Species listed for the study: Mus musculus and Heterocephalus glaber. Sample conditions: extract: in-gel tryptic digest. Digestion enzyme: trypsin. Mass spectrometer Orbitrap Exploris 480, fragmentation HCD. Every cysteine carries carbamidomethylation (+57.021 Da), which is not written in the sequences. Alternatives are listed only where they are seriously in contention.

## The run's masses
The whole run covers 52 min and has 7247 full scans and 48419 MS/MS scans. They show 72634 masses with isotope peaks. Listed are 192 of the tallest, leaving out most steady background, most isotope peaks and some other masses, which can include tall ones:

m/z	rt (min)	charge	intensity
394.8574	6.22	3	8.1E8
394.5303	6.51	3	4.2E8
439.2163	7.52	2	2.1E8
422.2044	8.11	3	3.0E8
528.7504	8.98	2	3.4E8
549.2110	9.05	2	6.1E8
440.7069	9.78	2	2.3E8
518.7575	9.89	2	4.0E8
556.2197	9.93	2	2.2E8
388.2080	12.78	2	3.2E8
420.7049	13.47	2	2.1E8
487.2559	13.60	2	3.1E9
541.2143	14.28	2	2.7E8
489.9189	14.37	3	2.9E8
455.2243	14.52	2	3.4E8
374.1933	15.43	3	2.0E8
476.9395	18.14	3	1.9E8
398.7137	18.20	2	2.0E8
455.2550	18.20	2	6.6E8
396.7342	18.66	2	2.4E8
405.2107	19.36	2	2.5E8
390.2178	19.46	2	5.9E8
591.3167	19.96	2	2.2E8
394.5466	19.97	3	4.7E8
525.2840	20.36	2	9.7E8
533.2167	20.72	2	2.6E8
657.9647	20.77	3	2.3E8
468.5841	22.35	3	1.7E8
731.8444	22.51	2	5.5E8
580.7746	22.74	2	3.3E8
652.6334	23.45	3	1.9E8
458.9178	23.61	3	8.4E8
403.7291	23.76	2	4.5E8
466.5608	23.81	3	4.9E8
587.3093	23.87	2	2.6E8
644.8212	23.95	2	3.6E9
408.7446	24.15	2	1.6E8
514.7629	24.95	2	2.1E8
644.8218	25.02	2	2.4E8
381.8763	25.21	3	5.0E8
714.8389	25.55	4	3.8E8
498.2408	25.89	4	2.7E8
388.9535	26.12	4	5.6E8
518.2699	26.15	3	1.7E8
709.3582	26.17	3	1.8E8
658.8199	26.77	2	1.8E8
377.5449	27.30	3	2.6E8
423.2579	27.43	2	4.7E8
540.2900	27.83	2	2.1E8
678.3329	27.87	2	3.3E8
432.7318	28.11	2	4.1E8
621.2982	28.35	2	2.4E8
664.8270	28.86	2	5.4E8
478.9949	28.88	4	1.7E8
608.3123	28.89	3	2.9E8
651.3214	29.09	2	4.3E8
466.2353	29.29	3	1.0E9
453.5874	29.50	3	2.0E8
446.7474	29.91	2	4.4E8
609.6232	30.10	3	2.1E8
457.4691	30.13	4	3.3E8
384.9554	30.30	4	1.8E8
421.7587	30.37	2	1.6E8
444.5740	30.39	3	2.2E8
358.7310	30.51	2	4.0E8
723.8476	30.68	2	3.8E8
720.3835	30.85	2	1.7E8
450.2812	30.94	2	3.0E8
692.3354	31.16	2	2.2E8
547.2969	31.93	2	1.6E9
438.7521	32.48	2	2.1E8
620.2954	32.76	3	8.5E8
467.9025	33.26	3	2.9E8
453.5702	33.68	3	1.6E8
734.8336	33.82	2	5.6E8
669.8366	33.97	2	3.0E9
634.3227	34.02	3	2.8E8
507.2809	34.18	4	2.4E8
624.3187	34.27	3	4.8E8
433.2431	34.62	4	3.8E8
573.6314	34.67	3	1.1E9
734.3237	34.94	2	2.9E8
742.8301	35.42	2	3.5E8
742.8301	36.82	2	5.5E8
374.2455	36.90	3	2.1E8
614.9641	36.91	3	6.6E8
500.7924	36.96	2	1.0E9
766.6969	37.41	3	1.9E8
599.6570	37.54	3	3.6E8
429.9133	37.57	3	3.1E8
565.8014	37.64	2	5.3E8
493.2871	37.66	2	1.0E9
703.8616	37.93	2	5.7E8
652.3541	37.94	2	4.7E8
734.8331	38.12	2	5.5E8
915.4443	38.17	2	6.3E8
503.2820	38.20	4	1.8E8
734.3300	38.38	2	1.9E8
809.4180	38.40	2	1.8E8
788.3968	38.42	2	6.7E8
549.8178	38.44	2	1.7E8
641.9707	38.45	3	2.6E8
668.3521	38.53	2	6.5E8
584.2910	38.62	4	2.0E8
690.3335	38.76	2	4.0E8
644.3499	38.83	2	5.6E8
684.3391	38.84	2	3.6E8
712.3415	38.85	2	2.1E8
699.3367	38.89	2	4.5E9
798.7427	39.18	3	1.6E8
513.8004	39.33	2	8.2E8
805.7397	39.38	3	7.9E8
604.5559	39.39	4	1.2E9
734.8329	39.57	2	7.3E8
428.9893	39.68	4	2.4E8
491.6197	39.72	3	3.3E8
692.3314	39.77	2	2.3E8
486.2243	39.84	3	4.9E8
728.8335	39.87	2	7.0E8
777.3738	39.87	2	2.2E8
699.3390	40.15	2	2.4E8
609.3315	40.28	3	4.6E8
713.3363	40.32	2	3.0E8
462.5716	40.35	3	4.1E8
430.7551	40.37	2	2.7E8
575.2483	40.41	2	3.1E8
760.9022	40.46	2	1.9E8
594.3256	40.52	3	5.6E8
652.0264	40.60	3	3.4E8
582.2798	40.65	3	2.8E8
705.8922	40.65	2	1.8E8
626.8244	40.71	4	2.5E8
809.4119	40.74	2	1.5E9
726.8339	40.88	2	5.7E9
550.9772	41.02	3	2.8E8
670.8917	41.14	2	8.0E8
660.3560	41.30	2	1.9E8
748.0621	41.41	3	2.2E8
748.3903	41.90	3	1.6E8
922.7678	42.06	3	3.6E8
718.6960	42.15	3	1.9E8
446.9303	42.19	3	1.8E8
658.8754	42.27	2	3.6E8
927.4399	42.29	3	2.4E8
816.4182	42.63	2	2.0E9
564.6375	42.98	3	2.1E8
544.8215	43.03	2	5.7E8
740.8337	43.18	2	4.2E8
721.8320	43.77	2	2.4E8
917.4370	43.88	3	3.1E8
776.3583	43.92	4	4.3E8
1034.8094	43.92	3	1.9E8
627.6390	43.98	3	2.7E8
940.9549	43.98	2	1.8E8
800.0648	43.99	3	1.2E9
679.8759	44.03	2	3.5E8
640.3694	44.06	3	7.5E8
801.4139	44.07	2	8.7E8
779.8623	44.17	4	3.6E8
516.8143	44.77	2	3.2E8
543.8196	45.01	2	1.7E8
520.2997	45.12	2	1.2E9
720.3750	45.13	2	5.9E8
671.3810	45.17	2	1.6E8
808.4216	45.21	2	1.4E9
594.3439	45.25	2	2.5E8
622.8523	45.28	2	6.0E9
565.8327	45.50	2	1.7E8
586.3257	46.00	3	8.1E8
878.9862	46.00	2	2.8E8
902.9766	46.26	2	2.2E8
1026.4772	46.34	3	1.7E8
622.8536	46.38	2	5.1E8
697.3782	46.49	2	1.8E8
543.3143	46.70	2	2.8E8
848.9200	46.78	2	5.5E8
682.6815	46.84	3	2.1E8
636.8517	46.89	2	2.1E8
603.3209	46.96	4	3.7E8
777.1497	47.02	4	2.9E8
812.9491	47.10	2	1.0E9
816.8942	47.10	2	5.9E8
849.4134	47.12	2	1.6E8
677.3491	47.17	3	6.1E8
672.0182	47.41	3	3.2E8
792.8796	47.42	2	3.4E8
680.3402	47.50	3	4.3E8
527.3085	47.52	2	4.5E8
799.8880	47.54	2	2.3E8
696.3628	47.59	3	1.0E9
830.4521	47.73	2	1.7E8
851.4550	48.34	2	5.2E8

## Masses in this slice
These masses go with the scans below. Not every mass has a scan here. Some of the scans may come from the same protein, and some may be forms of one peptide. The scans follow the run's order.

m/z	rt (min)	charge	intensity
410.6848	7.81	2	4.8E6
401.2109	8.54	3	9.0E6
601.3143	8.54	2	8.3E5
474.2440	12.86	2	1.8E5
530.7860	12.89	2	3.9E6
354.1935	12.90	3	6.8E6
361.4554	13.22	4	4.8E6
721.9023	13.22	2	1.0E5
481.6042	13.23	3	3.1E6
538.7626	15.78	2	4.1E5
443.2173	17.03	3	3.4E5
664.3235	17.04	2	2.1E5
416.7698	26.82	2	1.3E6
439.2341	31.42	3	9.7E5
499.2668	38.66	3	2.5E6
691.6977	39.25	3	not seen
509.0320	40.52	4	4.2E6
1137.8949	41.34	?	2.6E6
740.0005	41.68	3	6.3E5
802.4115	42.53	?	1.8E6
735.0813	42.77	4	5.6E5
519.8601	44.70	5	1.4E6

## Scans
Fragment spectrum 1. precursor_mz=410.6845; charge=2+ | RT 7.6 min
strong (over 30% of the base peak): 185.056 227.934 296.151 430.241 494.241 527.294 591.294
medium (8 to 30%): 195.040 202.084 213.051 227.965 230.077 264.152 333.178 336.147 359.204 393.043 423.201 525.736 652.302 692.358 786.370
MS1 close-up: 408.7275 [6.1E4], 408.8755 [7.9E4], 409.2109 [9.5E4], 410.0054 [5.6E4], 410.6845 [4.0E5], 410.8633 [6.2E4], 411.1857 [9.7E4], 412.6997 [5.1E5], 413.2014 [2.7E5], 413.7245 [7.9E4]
Peak assignments:
423.201,y(3)+
494.241,y(4)+
591.294,y(5)+
296.151,y(5)++
230.077,b(2)+
359.204,y(3)-CH4SO+
430.241,y(4)-CH4SO+
527.294,y(5)-CH4SO+
264.152,y(5)-CH4SO++
213.051,b(2)-NH3+
202.084,a(2)+
Ranked matches:
- DNPAM[Oxidation]TR, probability 0.95
Source protein: Histidine--tRNA ligase, cytoplasmic (Hars1, Q61035, Mus musculus)

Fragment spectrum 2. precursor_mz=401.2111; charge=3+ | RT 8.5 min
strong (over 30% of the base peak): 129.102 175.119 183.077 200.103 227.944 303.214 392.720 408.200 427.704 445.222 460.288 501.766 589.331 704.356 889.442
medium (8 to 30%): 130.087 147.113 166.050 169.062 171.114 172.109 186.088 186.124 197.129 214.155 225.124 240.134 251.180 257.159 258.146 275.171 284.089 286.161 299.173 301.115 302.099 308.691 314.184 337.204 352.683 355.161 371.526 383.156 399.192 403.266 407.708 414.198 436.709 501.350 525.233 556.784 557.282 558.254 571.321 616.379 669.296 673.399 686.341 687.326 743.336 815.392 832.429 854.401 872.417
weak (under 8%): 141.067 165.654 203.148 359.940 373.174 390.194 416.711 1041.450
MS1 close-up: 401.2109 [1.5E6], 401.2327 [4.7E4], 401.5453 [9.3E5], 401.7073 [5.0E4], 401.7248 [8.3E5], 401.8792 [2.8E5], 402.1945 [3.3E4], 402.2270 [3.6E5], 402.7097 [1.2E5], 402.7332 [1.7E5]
Peak assignments:
147.113,y(1)+
275.171,y(2)+
403.266,y(3)+
460.288,y(4)+
589.331,y(5)+
704.356,y(6)+
352.683,y(6)++
416.711,y(7)++
889.442,y(8)+
445.222,y(8)++
501.766,y(9)++
200.103,b(2)+
129.102,y(1)-H2O+
130.087,y(1)-NH3+
257.159,y(2)-H2O+
258.146,y(2)-NH3+
571.321,y(5)-H2O+
286.161,y(5)-H2O++
686.341,y(6)-H2O+
687.326,y(6)-NH3+
815.392,y(7)-NH3+
407.708,y(7)-H2O++
408.200,y(7)-NH3++
872.417,y(8)-NH3+
436.709,y(8)-NH3++
556.784,y(10)-H2O++
557.282,y(10)-NH3++
183.077,b(2)-NH3+
172.109,a(2)+
171.114,int. LG
186.088,int. GQ
186.124,int. GK
299.173,int. QLG
301.115,int. GQD
314.184,int. GKQ
414.198,int. LGQD
Ranked matches:
- AQLGQDEGKQK, probability 0.99
Source protein: Histidine--tRNA ligase, cytoplasmic (Hars1, Q61035, Mus musculus)
Further peaks fit a co-eluting peptide: EGDVVKR [z=2] - y(1)+ 175.119, b(3)+ 302.099, y(2)+ 303.214, y(4)+ 501.350, y(5)+ 616.379, y(6)+ 673.399

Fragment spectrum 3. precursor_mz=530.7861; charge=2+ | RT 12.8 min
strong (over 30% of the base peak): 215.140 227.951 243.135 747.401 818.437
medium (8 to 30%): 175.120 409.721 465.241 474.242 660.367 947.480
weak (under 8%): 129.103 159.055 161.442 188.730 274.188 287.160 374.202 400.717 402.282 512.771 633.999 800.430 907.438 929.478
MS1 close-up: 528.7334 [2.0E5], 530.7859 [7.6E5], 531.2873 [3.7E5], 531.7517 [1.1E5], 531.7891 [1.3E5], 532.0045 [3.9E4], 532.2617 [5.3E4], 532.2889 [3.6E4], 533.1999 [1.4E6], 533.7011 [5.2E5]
Peak assignments:
175.120,y(1)+
274.188,y(2)+
402.282,y(3)+
660.367,y(5)+
747.401,y(6)+
374.202,y(6)++
818.437,y(7)+
409.721,y(7)++
947.480,y(8)+
474.242,y(8)++
243.135,b(2)+
800.430,y(7)-H2O+
400.717,y(7)-H2O++
929.478,y(8)-H2O+
465.241,y(8)-H2O++
215.140,a(2)+
Ranked matches:
- LEASEEKVR, probability 0.99
Source protein: Histidine--tRNA ligase, cytoplasmic (Hars1, Q61035, Mus musculus)

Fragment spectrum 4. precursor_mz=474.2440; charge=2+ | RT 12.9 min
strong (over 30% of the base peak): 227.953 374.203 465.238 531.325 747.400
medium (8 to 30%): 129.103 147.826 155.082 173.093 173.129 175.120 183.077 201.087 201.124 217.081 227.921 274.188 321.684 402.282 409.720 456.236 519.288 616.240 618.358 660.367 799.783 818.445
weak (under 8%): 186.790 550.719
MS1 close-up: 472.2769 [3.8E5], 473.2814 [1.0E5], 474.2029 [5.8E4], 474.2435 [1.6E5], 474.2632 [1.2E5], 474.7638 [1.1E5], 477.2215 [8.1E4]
Relative to scan 3, this peptide measures about 113.08 Da lighter. The two peak together, so the shorter may have broken off the longer in the ion source. The peaks in common include scan 3's y(1)+, y(2)+, y(3)+, y(5)+, y(6)+, y(6)++ and y(7)++.
Peak assignments:
175.120,y(1)+
274.188,y(2)+
402.282,y(3)+
531.325,y(4)+
660.367,y(5)+
747.400,y(6)+
374.203,y(6)++
409.720,y(7)++
201.087,b(2)+
321.684,y(5)-H2O++
183.077,b(2)-H2O+
173.093,a(2)+
465.238,p-H2O++
217.081,int. SE
Ranked matches:
- EASEEKVR, probability 0.99
Source protein: Histidine--tRNA ligase, cytoplasmic (Hars1, Q61035, Mus musculus)

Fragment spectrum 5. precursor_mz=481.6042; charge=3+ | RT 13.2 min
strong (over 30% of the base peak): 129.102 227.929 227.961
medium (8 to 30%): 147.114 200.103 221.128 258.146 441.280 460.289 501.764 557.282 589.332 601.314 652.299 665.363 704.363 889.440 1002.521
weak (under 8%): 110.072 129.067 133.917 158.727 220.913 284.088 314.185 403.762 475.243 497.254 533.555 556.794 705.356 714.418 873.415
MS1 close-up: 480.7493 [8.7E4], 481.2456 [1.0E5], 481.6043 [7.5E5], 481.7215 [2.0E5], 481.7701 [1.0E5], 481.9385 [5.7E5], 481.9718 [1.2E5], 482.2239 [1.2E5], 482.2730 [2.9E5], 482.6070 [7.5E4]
Compared with scan 2, the neutral mass is about 241.18 Da heavier. The peaks in common include that scan's y(1)+, y(4)+, y(5)+, y(6)+, y(8)+ and y(9)++. Moved by the same mass: scan 2's b(2)+ to 441.280 (b(4)+ here).
Peak assignments:
147.114,y(1)+
460.289,y(4)+
589.332,y(5)+
704.363,y(6)+
889.440,y(8)+
1002.521,y(9)+
501.764,y(9)++
601.314,y(11)++
665.363,y(12)++
441.280,b(4)+
129.102,y(1)-H2O+
258.146,y(2)-NH3+
556.794,y(10)-H2O++
557.282,y(10)-NH3++
314.185,int. GKQ
Ranked matches:
- LKAQLGQDEGKQK, probability 0.99
Source protein: Histidine--tRNA ligase, cytoplasmic (Hars1, Q61035, Mus musculus)

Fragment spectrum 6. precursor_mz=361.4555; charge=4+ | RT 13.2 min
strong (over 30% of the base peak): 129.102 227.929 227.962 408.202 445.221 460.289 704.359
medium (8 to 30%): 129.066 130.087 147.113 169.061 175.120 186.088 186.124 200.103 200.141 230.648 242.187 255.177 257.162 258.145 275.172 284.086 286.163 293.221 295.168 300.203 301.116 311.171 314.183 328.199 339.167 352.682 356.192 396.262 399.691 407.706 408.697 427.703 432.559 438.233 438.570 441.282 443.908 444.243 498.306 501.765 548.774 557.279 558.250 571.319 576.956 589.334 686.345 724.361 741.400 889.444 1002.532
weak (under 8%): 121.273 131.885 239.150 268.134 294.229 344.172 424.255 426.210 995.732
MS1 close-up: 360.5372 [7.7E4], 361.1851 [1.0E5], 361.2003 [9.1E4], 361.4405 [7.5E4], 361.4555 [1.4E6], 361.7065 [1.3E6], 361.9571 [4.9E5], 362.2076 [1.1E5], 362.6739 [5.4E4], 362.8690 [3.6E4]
The same neutral mass as scan 5, at another charge and at about the same time. The peaks in common include that scan's b(4)+, y(1)+, y(4)+, y(5)+, y(6)+, y(8)+, y(9)+ and y(9)++.
Peak assignments:
147.113,y(1)+
275.172,y(2)+
460.289,y(4)+
230.648,y(4)++
589.334,y(5)+
295.168,y(5)++
704.359,y(6)+
352.682,y(6)++
889.444,y(8)+
445.221,y(8)++
1002.532,y(9)+
501.765,y(9)++
443.908,y(12)+++
242.187,b(2)+
441.282,b(4)+
129.102,y(1)-H2O+
130.087,y(1)-NH3+
257.162,y(2)-H2O+
258.145,y(2)-NH3+
571.319,y(5)-H2O+
286.163,y(5)-H2O++
686.345,y(6)-H2O+
344.172,y(6)-NH3++
407.706,y(7)-H2O++
408.202,y(7)-NH3++
557.279,y(10)-NH3++
424.255,b(4)-NH3+
186.088,int. GQ
186.124,int. GK
200.103,int. AQ
200.141,int. KA
301.116,int. GQD
314.183,int. GKQ
328.199,int. KAQ
444.243,y(12)+++ isotope
Ranked matches:
- LKAQLGQDEGKQK, probability 0.99
Source protein: Histidine--tRNA ligase, cytoplasmic (Hars1, Q61035, Mus musculus)

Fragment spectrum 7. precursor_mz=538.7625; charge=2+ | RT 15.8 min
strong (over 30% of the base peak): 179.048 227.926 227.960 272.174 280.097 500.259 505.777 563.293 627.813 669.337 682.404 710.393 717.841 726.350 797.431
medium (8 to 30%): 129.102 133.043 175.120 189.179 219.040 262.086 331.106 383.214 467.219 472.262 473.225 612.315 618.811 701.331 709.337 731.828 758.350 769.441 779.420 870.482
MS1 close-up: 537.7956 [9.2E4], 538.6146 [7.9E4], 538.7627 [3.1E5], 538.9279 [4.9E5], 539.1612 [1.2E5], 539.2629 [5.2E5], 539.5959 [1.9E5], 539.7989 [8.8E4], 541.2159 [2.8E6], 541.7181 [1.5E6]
Peak assignments:
179.048,y(1)+
280.097,y(2)+
500.259,b(4)+
710.393,b(6)+
797.431,b(7)+
262.086,y(2)-H2O+
779.420,b(7)-H2O+
472.262,a(4)+
682.404,a(6)+
133.043,imm. C(cam)
Ranked matches:
- RTNQPLSTC, probability 0.99
Source protein: Histidine--tRNA ligase, cytoplasmic (Hars1, Q61035, Mus musculus)

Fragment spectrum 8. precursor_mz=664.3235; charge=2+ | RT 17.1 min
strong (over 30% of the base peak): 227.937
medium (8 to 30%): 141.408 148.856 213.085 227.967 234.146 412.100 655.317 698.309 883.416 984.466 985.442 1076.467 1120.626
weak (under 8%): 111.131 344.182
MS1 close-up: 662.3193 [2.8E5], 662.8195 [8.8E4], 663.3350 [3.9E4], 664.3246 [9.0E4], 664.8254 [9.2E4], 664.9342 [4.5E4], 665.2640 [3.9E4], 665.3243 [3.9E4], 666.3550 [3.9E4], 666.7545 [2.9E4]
Peak assignments:
234.146,y(2)+
698.309,y(6)+
883.416,y(8)+
984.466,y(9)+
344.182,b(3)+
213.085,b(2)-H2O+
655.317,p-H2O++
Ranked matches:
- ETLTGKYGEDSK, probability 0.90
Source protein: Histidine--tRNA ligase, cytoplasmic (Hars1, Q61035, Mus musculus)

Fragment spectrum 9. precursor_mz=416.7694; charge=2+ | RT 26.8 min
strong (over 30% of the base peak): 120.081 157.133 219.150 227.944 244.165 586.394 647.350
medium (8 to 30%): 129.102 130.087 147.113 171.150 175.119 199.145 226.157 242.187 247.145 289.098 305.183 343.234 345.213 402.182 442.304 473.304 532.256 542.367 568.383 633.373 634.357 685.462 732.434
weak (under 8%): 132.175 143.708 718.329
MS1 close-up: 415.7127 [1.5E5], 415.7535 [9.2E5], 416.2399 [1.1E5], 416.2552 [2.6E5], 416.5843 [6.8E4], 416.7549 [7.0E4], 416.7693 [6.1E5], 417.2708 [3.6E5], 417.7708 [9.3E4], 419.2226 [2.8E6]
Peak assignments:
147.113,y(1)+
244.165,y(2)+
345.213,y(3)+
473.304,y(4)+
586.394,y(5)+
685.462,y(6)+
343.234,y(6)++
247.145,b(2)+
129.102,y(1)-H2O+
130.087,y(1)-NH3+
226.157,y(2)-H2O+
568.383,y(5)-H2O+
219.150,a(2)+
242.187,int. LK
442.304,int. VLKT
120.081,imm. F
Ranked matches:
- FVLKTPK, probability 0.99
Source protein: Histidine--tRNA ligase, cytoplasmic (Hars1, Q61035, Mus musculus)

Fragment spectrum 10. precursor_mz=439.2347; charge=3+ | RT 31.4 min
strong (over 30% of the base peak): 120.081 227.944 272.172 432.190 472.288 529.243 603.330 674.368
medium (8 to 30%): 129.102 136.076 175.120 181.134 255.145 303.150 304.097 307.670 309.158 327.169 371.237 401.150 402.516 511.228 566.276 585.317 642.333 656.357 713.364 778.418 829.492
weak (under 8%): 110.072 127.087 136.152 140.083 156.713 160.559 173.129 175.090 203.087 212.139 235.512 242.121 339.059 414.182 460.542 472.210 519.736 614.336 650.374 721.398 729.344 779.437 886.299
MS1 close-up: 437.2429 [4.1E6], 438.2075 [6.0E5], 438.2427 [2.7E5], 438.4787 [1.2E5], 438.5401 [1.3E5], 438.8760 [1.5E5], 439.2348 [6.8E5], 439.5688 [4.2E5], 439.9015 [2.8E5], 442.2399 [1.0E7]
Peak assignments: none
Ranked matches: unidentified

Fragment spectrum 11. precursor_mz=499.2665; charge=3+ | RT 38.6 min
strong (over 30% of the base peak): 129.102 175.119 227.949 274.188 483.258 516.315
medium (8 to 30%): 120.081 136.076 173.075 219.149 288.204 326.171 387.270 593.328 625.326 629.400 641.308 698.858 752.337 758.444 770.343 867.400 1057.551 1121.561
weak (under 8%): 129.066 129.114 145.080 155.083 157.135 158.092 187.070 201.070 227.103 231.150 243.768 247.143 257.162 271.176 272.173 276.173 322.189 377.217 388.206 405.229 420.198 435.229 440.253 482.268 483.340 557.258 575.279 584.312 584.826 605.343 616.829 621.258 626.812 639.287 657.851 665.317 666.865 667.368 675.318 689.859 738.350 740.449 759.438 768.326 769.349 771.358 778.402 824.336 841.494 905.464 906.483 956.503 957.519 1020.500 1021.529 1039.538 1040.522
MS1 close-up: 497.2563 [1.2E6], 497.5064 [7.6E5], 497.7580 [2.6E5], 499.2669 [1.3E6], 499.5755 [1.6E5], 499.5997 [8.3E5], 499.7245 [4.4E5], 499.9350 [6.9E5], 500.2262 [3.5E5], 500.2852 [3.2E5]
Peak assignments:
175.119,y(1)+
288.204,y(2)+
387.270,y(3)+
516.315,y(4)+
629.400,y(5)+
758.444,y(6)+
905.464,y(7)+
1020.500,y(8)+
1121.561,y(9)+
625.326,y(10)++
698.858,y(11)++
247.143,b(2)+
738.350,b(6)+
867.400,b(7)+
158.092,y(1)-NH3+
271.176,y(2)-NH3+
956.503,y(8)-CH4SO+
1057.551,y(9)-CH4SO+
593.328,y(10)-CH4SO++
666.865,y(11)-CH4SO++
689.859,y(11)-H2O++
219.149,a(2)+
377.217,int. FKT
120.081,imm. F
129.114,imm. R
667.368,y(11)-CH4SO++ isotope
Ranked matches:
- VFKTDM[Oxidation]ELEVLR, probability 0.99
Source protein: Xaa-Pro dipeptidase (PEPD, A0A0P6JU66, Heterocephalus glaber)

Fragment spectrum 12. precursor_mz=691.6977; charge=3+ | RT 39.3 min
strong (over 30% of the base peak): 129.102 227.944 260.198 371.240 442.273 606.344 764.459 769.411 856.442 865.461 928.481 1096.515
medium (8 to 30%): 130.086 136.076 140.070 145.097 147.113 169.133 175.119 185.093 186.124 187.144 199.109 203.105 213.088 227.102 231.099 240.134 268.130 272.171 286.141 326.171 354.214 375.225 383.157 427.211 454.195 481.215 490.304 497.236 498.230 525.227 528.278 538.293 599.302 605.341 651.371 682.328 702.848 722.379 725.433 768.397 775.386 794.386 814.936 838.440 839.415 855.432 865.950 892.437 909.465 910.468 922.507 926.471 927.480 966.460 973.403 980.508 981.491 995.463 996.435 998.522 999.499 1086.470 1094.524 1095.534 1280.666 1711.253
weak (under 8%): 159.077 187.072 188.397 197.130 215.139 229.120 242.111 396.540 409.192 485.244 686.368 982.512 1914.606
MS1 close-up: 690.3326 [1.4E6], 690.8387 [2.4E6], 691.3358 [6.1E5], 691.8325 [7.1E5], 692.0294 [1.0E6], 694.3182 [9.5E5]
Peak assignments:
147.113,y(1)+
260.198,y(2)+
375.225,y(3)+
538.293,y(4)+
651.371,y(5)+
764.459,y(6)+
490.304,y(8)++
1280.666,y(11)+
722.379,y(12)++
814.936,y(14)++
865.461,y(15)++
231.099,b(2)+
1094.524,b(10)+
768.397,b(14)++
129.102,y(1)-H2O+
130.086,y(1)-NH3+
856.442,y(15)-H2O++
213.088,b(2)-H2O+
326.171,b(3)-H2O+
427.211,b(4)-H2O+
775.386,b(7)-H2O+
702.848,b(13)-H2O++
203.105,a(2)+
136.076,imm. Y
1095.534,b(10)+ isotope
Ranked matches:
- ETLTGKYGEDSKLIYDLK, probability 0.99
Source protein: Histidine--tRNA ligase, cytoplasmic (Hars1, Q61035, Mus musculus)

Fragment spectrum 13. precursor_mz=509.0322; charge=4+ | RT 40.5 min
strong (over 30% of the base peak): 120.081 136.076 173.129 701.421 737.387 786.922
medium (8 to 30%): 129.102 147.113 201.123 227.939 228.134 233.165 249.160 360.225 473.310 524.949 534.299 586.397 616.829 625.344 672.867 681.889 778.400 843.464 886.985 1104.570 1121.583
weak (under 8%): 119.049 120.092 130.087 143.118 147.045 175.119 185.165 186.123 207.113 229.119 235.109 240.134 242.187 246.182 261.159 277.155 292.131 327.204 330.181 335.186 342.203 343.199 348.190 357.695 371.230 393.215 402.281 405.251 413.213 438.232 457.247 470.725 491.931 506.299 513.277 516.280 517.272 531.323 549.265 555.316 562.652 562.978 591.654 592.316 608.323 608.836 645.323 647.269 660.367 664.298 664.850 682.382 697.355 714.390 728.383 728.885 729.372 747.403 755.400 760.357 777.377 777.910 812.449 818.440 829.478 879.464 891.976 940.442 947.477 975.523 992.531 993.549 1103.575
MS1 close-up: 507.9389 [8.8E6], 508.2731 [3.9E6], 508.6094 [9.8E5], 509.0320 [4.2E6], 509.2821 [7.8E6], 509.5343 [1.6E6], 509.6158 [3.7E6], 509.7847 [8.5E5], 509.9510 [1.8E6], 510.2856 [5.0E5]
Relative to scan 3, this peptide measures about 972.54 Da heavier. The peaks in common include scan 3's y(1)+, y(3)+, y(5)+, y(6)+, y(7)+ and y(8)+.
Peak assignments:
175.119,y(1)+
402.281,y(3)+
531.323,y(4)+
660.367,y(5)+
747.403,y(6)+
818.440,y(7)+
947.477,y(8)+
608.836,y(10)++
672.867,y(11)++
737.387,y(12)++
491.931,y(12)+++
786.922,y(13)++
524.949,y(13)+++
843.464,y(14)++
562.652,y(14)+++
886.985,y(15)++
591.654,y(15)+++
261.159,b(2)+
348.190,b(3)+
728.383,y(12)-H2O++
728.885,y(12)-NH3++
777.910,y(13)-H2O++
778.400,y(13)-NH3++
330.181,b(3)-H2O+
233.165,a(2)+
342.203,int. IVE
513.277,int. VEQR
120.081,imm. F
Ranked matches:
- IFSIVEQRLEASEEKVR, probability 0.99
Source protein: Histidine--tRNA ligase, cytoplasmic (Hars1, Q61035, Mus musculus)

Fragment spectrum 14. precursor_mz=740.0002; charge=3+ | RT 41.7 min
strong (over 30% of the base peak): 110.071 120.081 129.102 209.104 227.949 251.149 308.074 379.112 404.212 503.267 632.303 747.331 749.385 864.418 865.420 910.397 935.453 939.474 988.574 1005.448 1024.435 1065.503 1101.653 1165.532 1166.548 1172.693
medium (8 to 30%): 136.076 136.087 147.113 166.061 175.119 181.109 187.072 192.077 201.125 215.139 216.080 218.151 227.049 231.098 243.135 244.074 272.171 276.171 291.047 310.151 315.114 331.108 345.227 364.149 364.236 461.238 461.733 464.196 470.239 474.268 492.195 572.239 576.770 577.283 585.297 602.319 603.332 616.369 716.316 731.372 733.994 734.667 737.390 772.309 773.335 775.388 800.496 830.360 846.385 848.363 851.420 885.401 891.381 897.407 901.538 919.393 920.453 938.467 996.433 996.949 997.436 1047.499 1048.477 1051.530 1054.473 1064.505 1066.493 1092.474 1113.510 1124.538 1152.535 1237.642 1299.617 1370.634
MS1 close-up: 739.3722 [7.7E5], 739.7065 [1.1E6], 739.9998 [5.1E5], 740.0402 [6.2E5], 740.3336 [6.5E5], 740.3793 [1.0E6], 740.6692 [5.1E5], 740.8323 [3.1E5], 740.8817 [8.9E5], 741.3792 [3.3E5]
Peak assignments:
175.119,y(1)+
272.171,y(2)+
632.303,y(6)+
747.331,y(7)+
910.397,y(8)+
1024.435,y(9)+
1152.535,y(10)+
576.770,y(10)++
1299.617,y(11)+
1370.634,y(12)+
897.407,y(15)++
1005.448,y(17)++
209.104,b(2)+
310.151,b(3)+
572.239,b(5)+
848.363,b(7)+
919.393,b(8)+
996.433,y(17)-H2O++
996.949,y(17)-NH3++
830.360,b(7)-H2O+
181.109,a(2)+
733.994,p-H2O+++
364.149,int. TDF
110.071,imm. H
120.081,imm. F
136.076,imm. Y
Ranked matches:
- AHTDFFEAFKNYDESGSPR, probability 0.99
Source protein: COP9 signalosome complex subunit 2 (Cops2, P61202, Mus musculus)
Further peaks fit a co-eluting peptide: CM[Oxidation]ALSTAILVGEAK [z=2] - y(1)+ 147.113, y(2)+ 218.151, b(2)+ 308.074, b(3)+ 379.112, y(4)+ 404.212, b(4)+ 492.195, y(6)+ 616.369, y(9)+ 901.538, y(10)+ 988.574, y(11)+ 1101.653, y(12)+ 1172.693

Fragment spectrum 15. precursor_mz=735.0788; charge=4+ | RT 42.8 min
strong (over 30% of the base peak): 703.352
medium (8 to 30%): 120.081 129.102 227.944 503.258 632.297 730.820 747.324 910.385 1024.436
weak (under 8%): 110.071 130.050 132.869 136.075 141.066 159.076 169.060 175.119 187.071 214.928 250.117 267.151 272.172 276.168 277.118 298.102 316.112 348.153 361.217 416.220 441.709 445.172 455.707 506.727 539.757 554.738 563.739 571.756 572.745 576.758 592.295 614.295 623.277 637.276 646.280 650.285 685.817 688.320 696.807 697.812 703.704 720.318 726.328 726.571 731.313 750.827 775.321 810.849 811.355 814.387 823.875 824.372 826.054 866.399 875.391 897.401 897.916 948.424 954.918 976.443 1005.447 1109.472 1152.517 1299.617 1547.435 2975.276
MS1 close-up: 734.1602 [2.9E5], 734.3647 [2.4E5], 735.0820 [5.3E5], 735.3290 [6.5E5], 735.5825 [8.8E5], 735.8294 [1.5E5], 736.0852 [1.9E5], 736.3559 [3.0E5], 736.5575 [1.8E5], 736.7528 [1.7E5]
Compared with scan 14, the neutral mass is about 719.31 Da heavier. The peaks in common include scan 14's y(7)+, y(8)+, y(9)+, y(10)+, y(10)++, y(11)+, y(15)++ and y(17)++.
Peak assignments:
175.119,y(1)+
272.172,y(2)+
416.220,y(4)+
503.258,y(5)+
632.297,y(6)+
747.324,y(7)+
910.385,y(8)+
455.707,y(8)++
1024.436,y(9)+
1152.517,y(10)+
576.758,y(10)++
1299.617,y(11)+
685.817,y(12)++
823.875,y(14)++
897.401,y(15)++
954.918,y(16)++
1005.447,y(17)++
187.071,b(2)+
316.112,b(3)+
720.318,b(6)+
572.745,b(10)++
646.280,b(11)++
614.295,y(6)-H2O+
169.060,b(2)-H2O+
298.102,b(3)-H2O+
445.172,b(4)-H2O+
506.727,b(9)-NH3++
563.739,b(10)-H2O++
637.276,b(11)-H2O++
775.321,b(13)-H2O++
810.849,b(14)-H2O++
811.355,b(14)-NH3++
948.424,b(16)-H2O++
159.076,a(2)+
730.820,p-NH3++++
276.168,int. FK
277.118,int. EF
348.153,int. FEA
110.071,imm. H
120.081,imm. F
136.075,imm. Y
824.372,y(14)++ isotope
Ranked matches:
- EGEFEKAHTDFFEAFKNYDESGSPR, probability 0.99
Source protein: COP9 signalosome complex subunit 2 (Cops2, P61202, Mus musculus)

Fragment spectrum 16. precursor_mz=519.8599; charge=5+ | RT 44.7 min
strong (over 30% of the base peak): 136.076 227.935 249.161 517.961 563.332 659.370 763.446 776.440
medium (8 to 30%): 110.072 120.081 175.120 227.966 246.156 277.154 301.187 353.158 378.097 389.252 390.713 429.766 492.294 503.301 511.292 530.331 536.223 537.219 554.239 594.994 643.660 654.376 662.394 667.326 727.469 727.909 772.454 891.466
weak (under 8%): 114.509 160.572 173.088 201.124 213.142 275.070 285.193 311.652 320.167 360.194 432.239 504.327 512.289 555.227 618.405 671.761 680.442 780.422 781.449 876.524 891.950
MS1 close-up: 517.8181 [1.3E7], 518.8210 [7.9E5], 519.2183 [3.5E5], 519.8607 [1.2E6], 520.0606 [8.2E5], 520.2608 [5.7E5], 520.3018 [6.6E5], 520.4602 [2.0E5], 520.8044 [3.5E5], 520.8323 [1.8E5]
Peak assignments:
175.120,y(1)+
530.331,y(4)+
659.370,y(5)+
772.454,y(6)+
654.376,y(10)++
727.909,y(11)++
776.440,y(12)++
517.961,y(12)+++
891.466,y(14)++
643.660,y(15)+++
353.158,b(3)+
554.239,b(5)+
667.326,b(6)+
536.223,b(5)-H2O+
378.097,int. M[Oxidation]DD
780.422,int. PFIREH
110.072,imm. H
120.081,imm. F
Ranked matches:
- TNHSNIM[Oxidation]DDPFIREHIEELLR, probability 0.99
Source protein: COP9 signalosome complex subunit 2 (Cops2, P61202, Mus musculus)

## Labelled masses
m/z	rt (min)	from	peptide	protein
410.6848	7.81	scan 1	DNPAM[Oxidation]TR	Hars1
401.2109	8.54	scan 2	AQLGQDEGKQK	Hars1
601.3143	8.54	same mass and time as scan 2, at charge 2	AQLGQDEGKQK	Hars1
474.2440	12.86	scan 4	EASEEKVR	Hars1
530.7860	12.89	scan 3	LEASEEKVR	Hars1
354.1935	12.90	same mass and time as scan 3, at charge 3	LEASEEKVR	Hars1
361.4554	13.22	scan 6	LKAQLGQDEGKQK	Hars1
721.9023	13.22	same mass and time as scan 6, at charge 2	LKAQLGQDEGKQK	Hars1
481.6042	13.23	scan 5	LKAQLGQDEGKQK	Hars1
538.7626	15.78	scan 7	RTNQPLSTC	Hars1
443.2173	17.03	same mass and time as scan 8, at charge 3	ETLTGKYGEDSK	Hars1
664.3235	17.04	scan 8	ETLTGKYGEDSK	Hars1
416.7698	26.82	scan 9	FVLKTPK	Hars1
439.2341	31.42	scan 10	unassigned	-
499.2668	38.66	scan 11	VFKTDM[Oxidation]ELEVLR	PEPD
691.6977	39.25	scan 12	ETLTGKYGEDSKLIYDLK	Hars1
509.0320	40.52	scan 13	IFSIVEQRLEASEEKVR	Hars1
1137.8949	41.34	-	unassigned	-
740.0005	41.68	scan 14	AHTDFFEAFKNYDESGSPR	Cops2
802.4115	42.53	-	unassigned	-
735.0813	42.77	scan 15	EGEFEKAHTDFFEAFKNYDESGSPR	Cops2
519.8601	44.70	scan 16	TNHSNIM[Oxidation]DDPFIREHIEELLR	Cops2

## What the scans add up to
- Scans 1, 2, 3, 4, 5, 6, 7, 8, 9, 12 and 13: 10 peptides of Histidine--tRNA ligase, cytoplasmic (Hars1, Q61035, Mus musculus). These scans cover residues 41-60, 101-118, 159-165, 389-405 and 501-509 of its 509 residues.
- Scans 14, 15 and 16: 3 peptides of COP9 signalosome complex subunit 2 (Cops2, P61202, Mus musculus). These scans cover residues 248-272 and 332-352 of its 443 residues.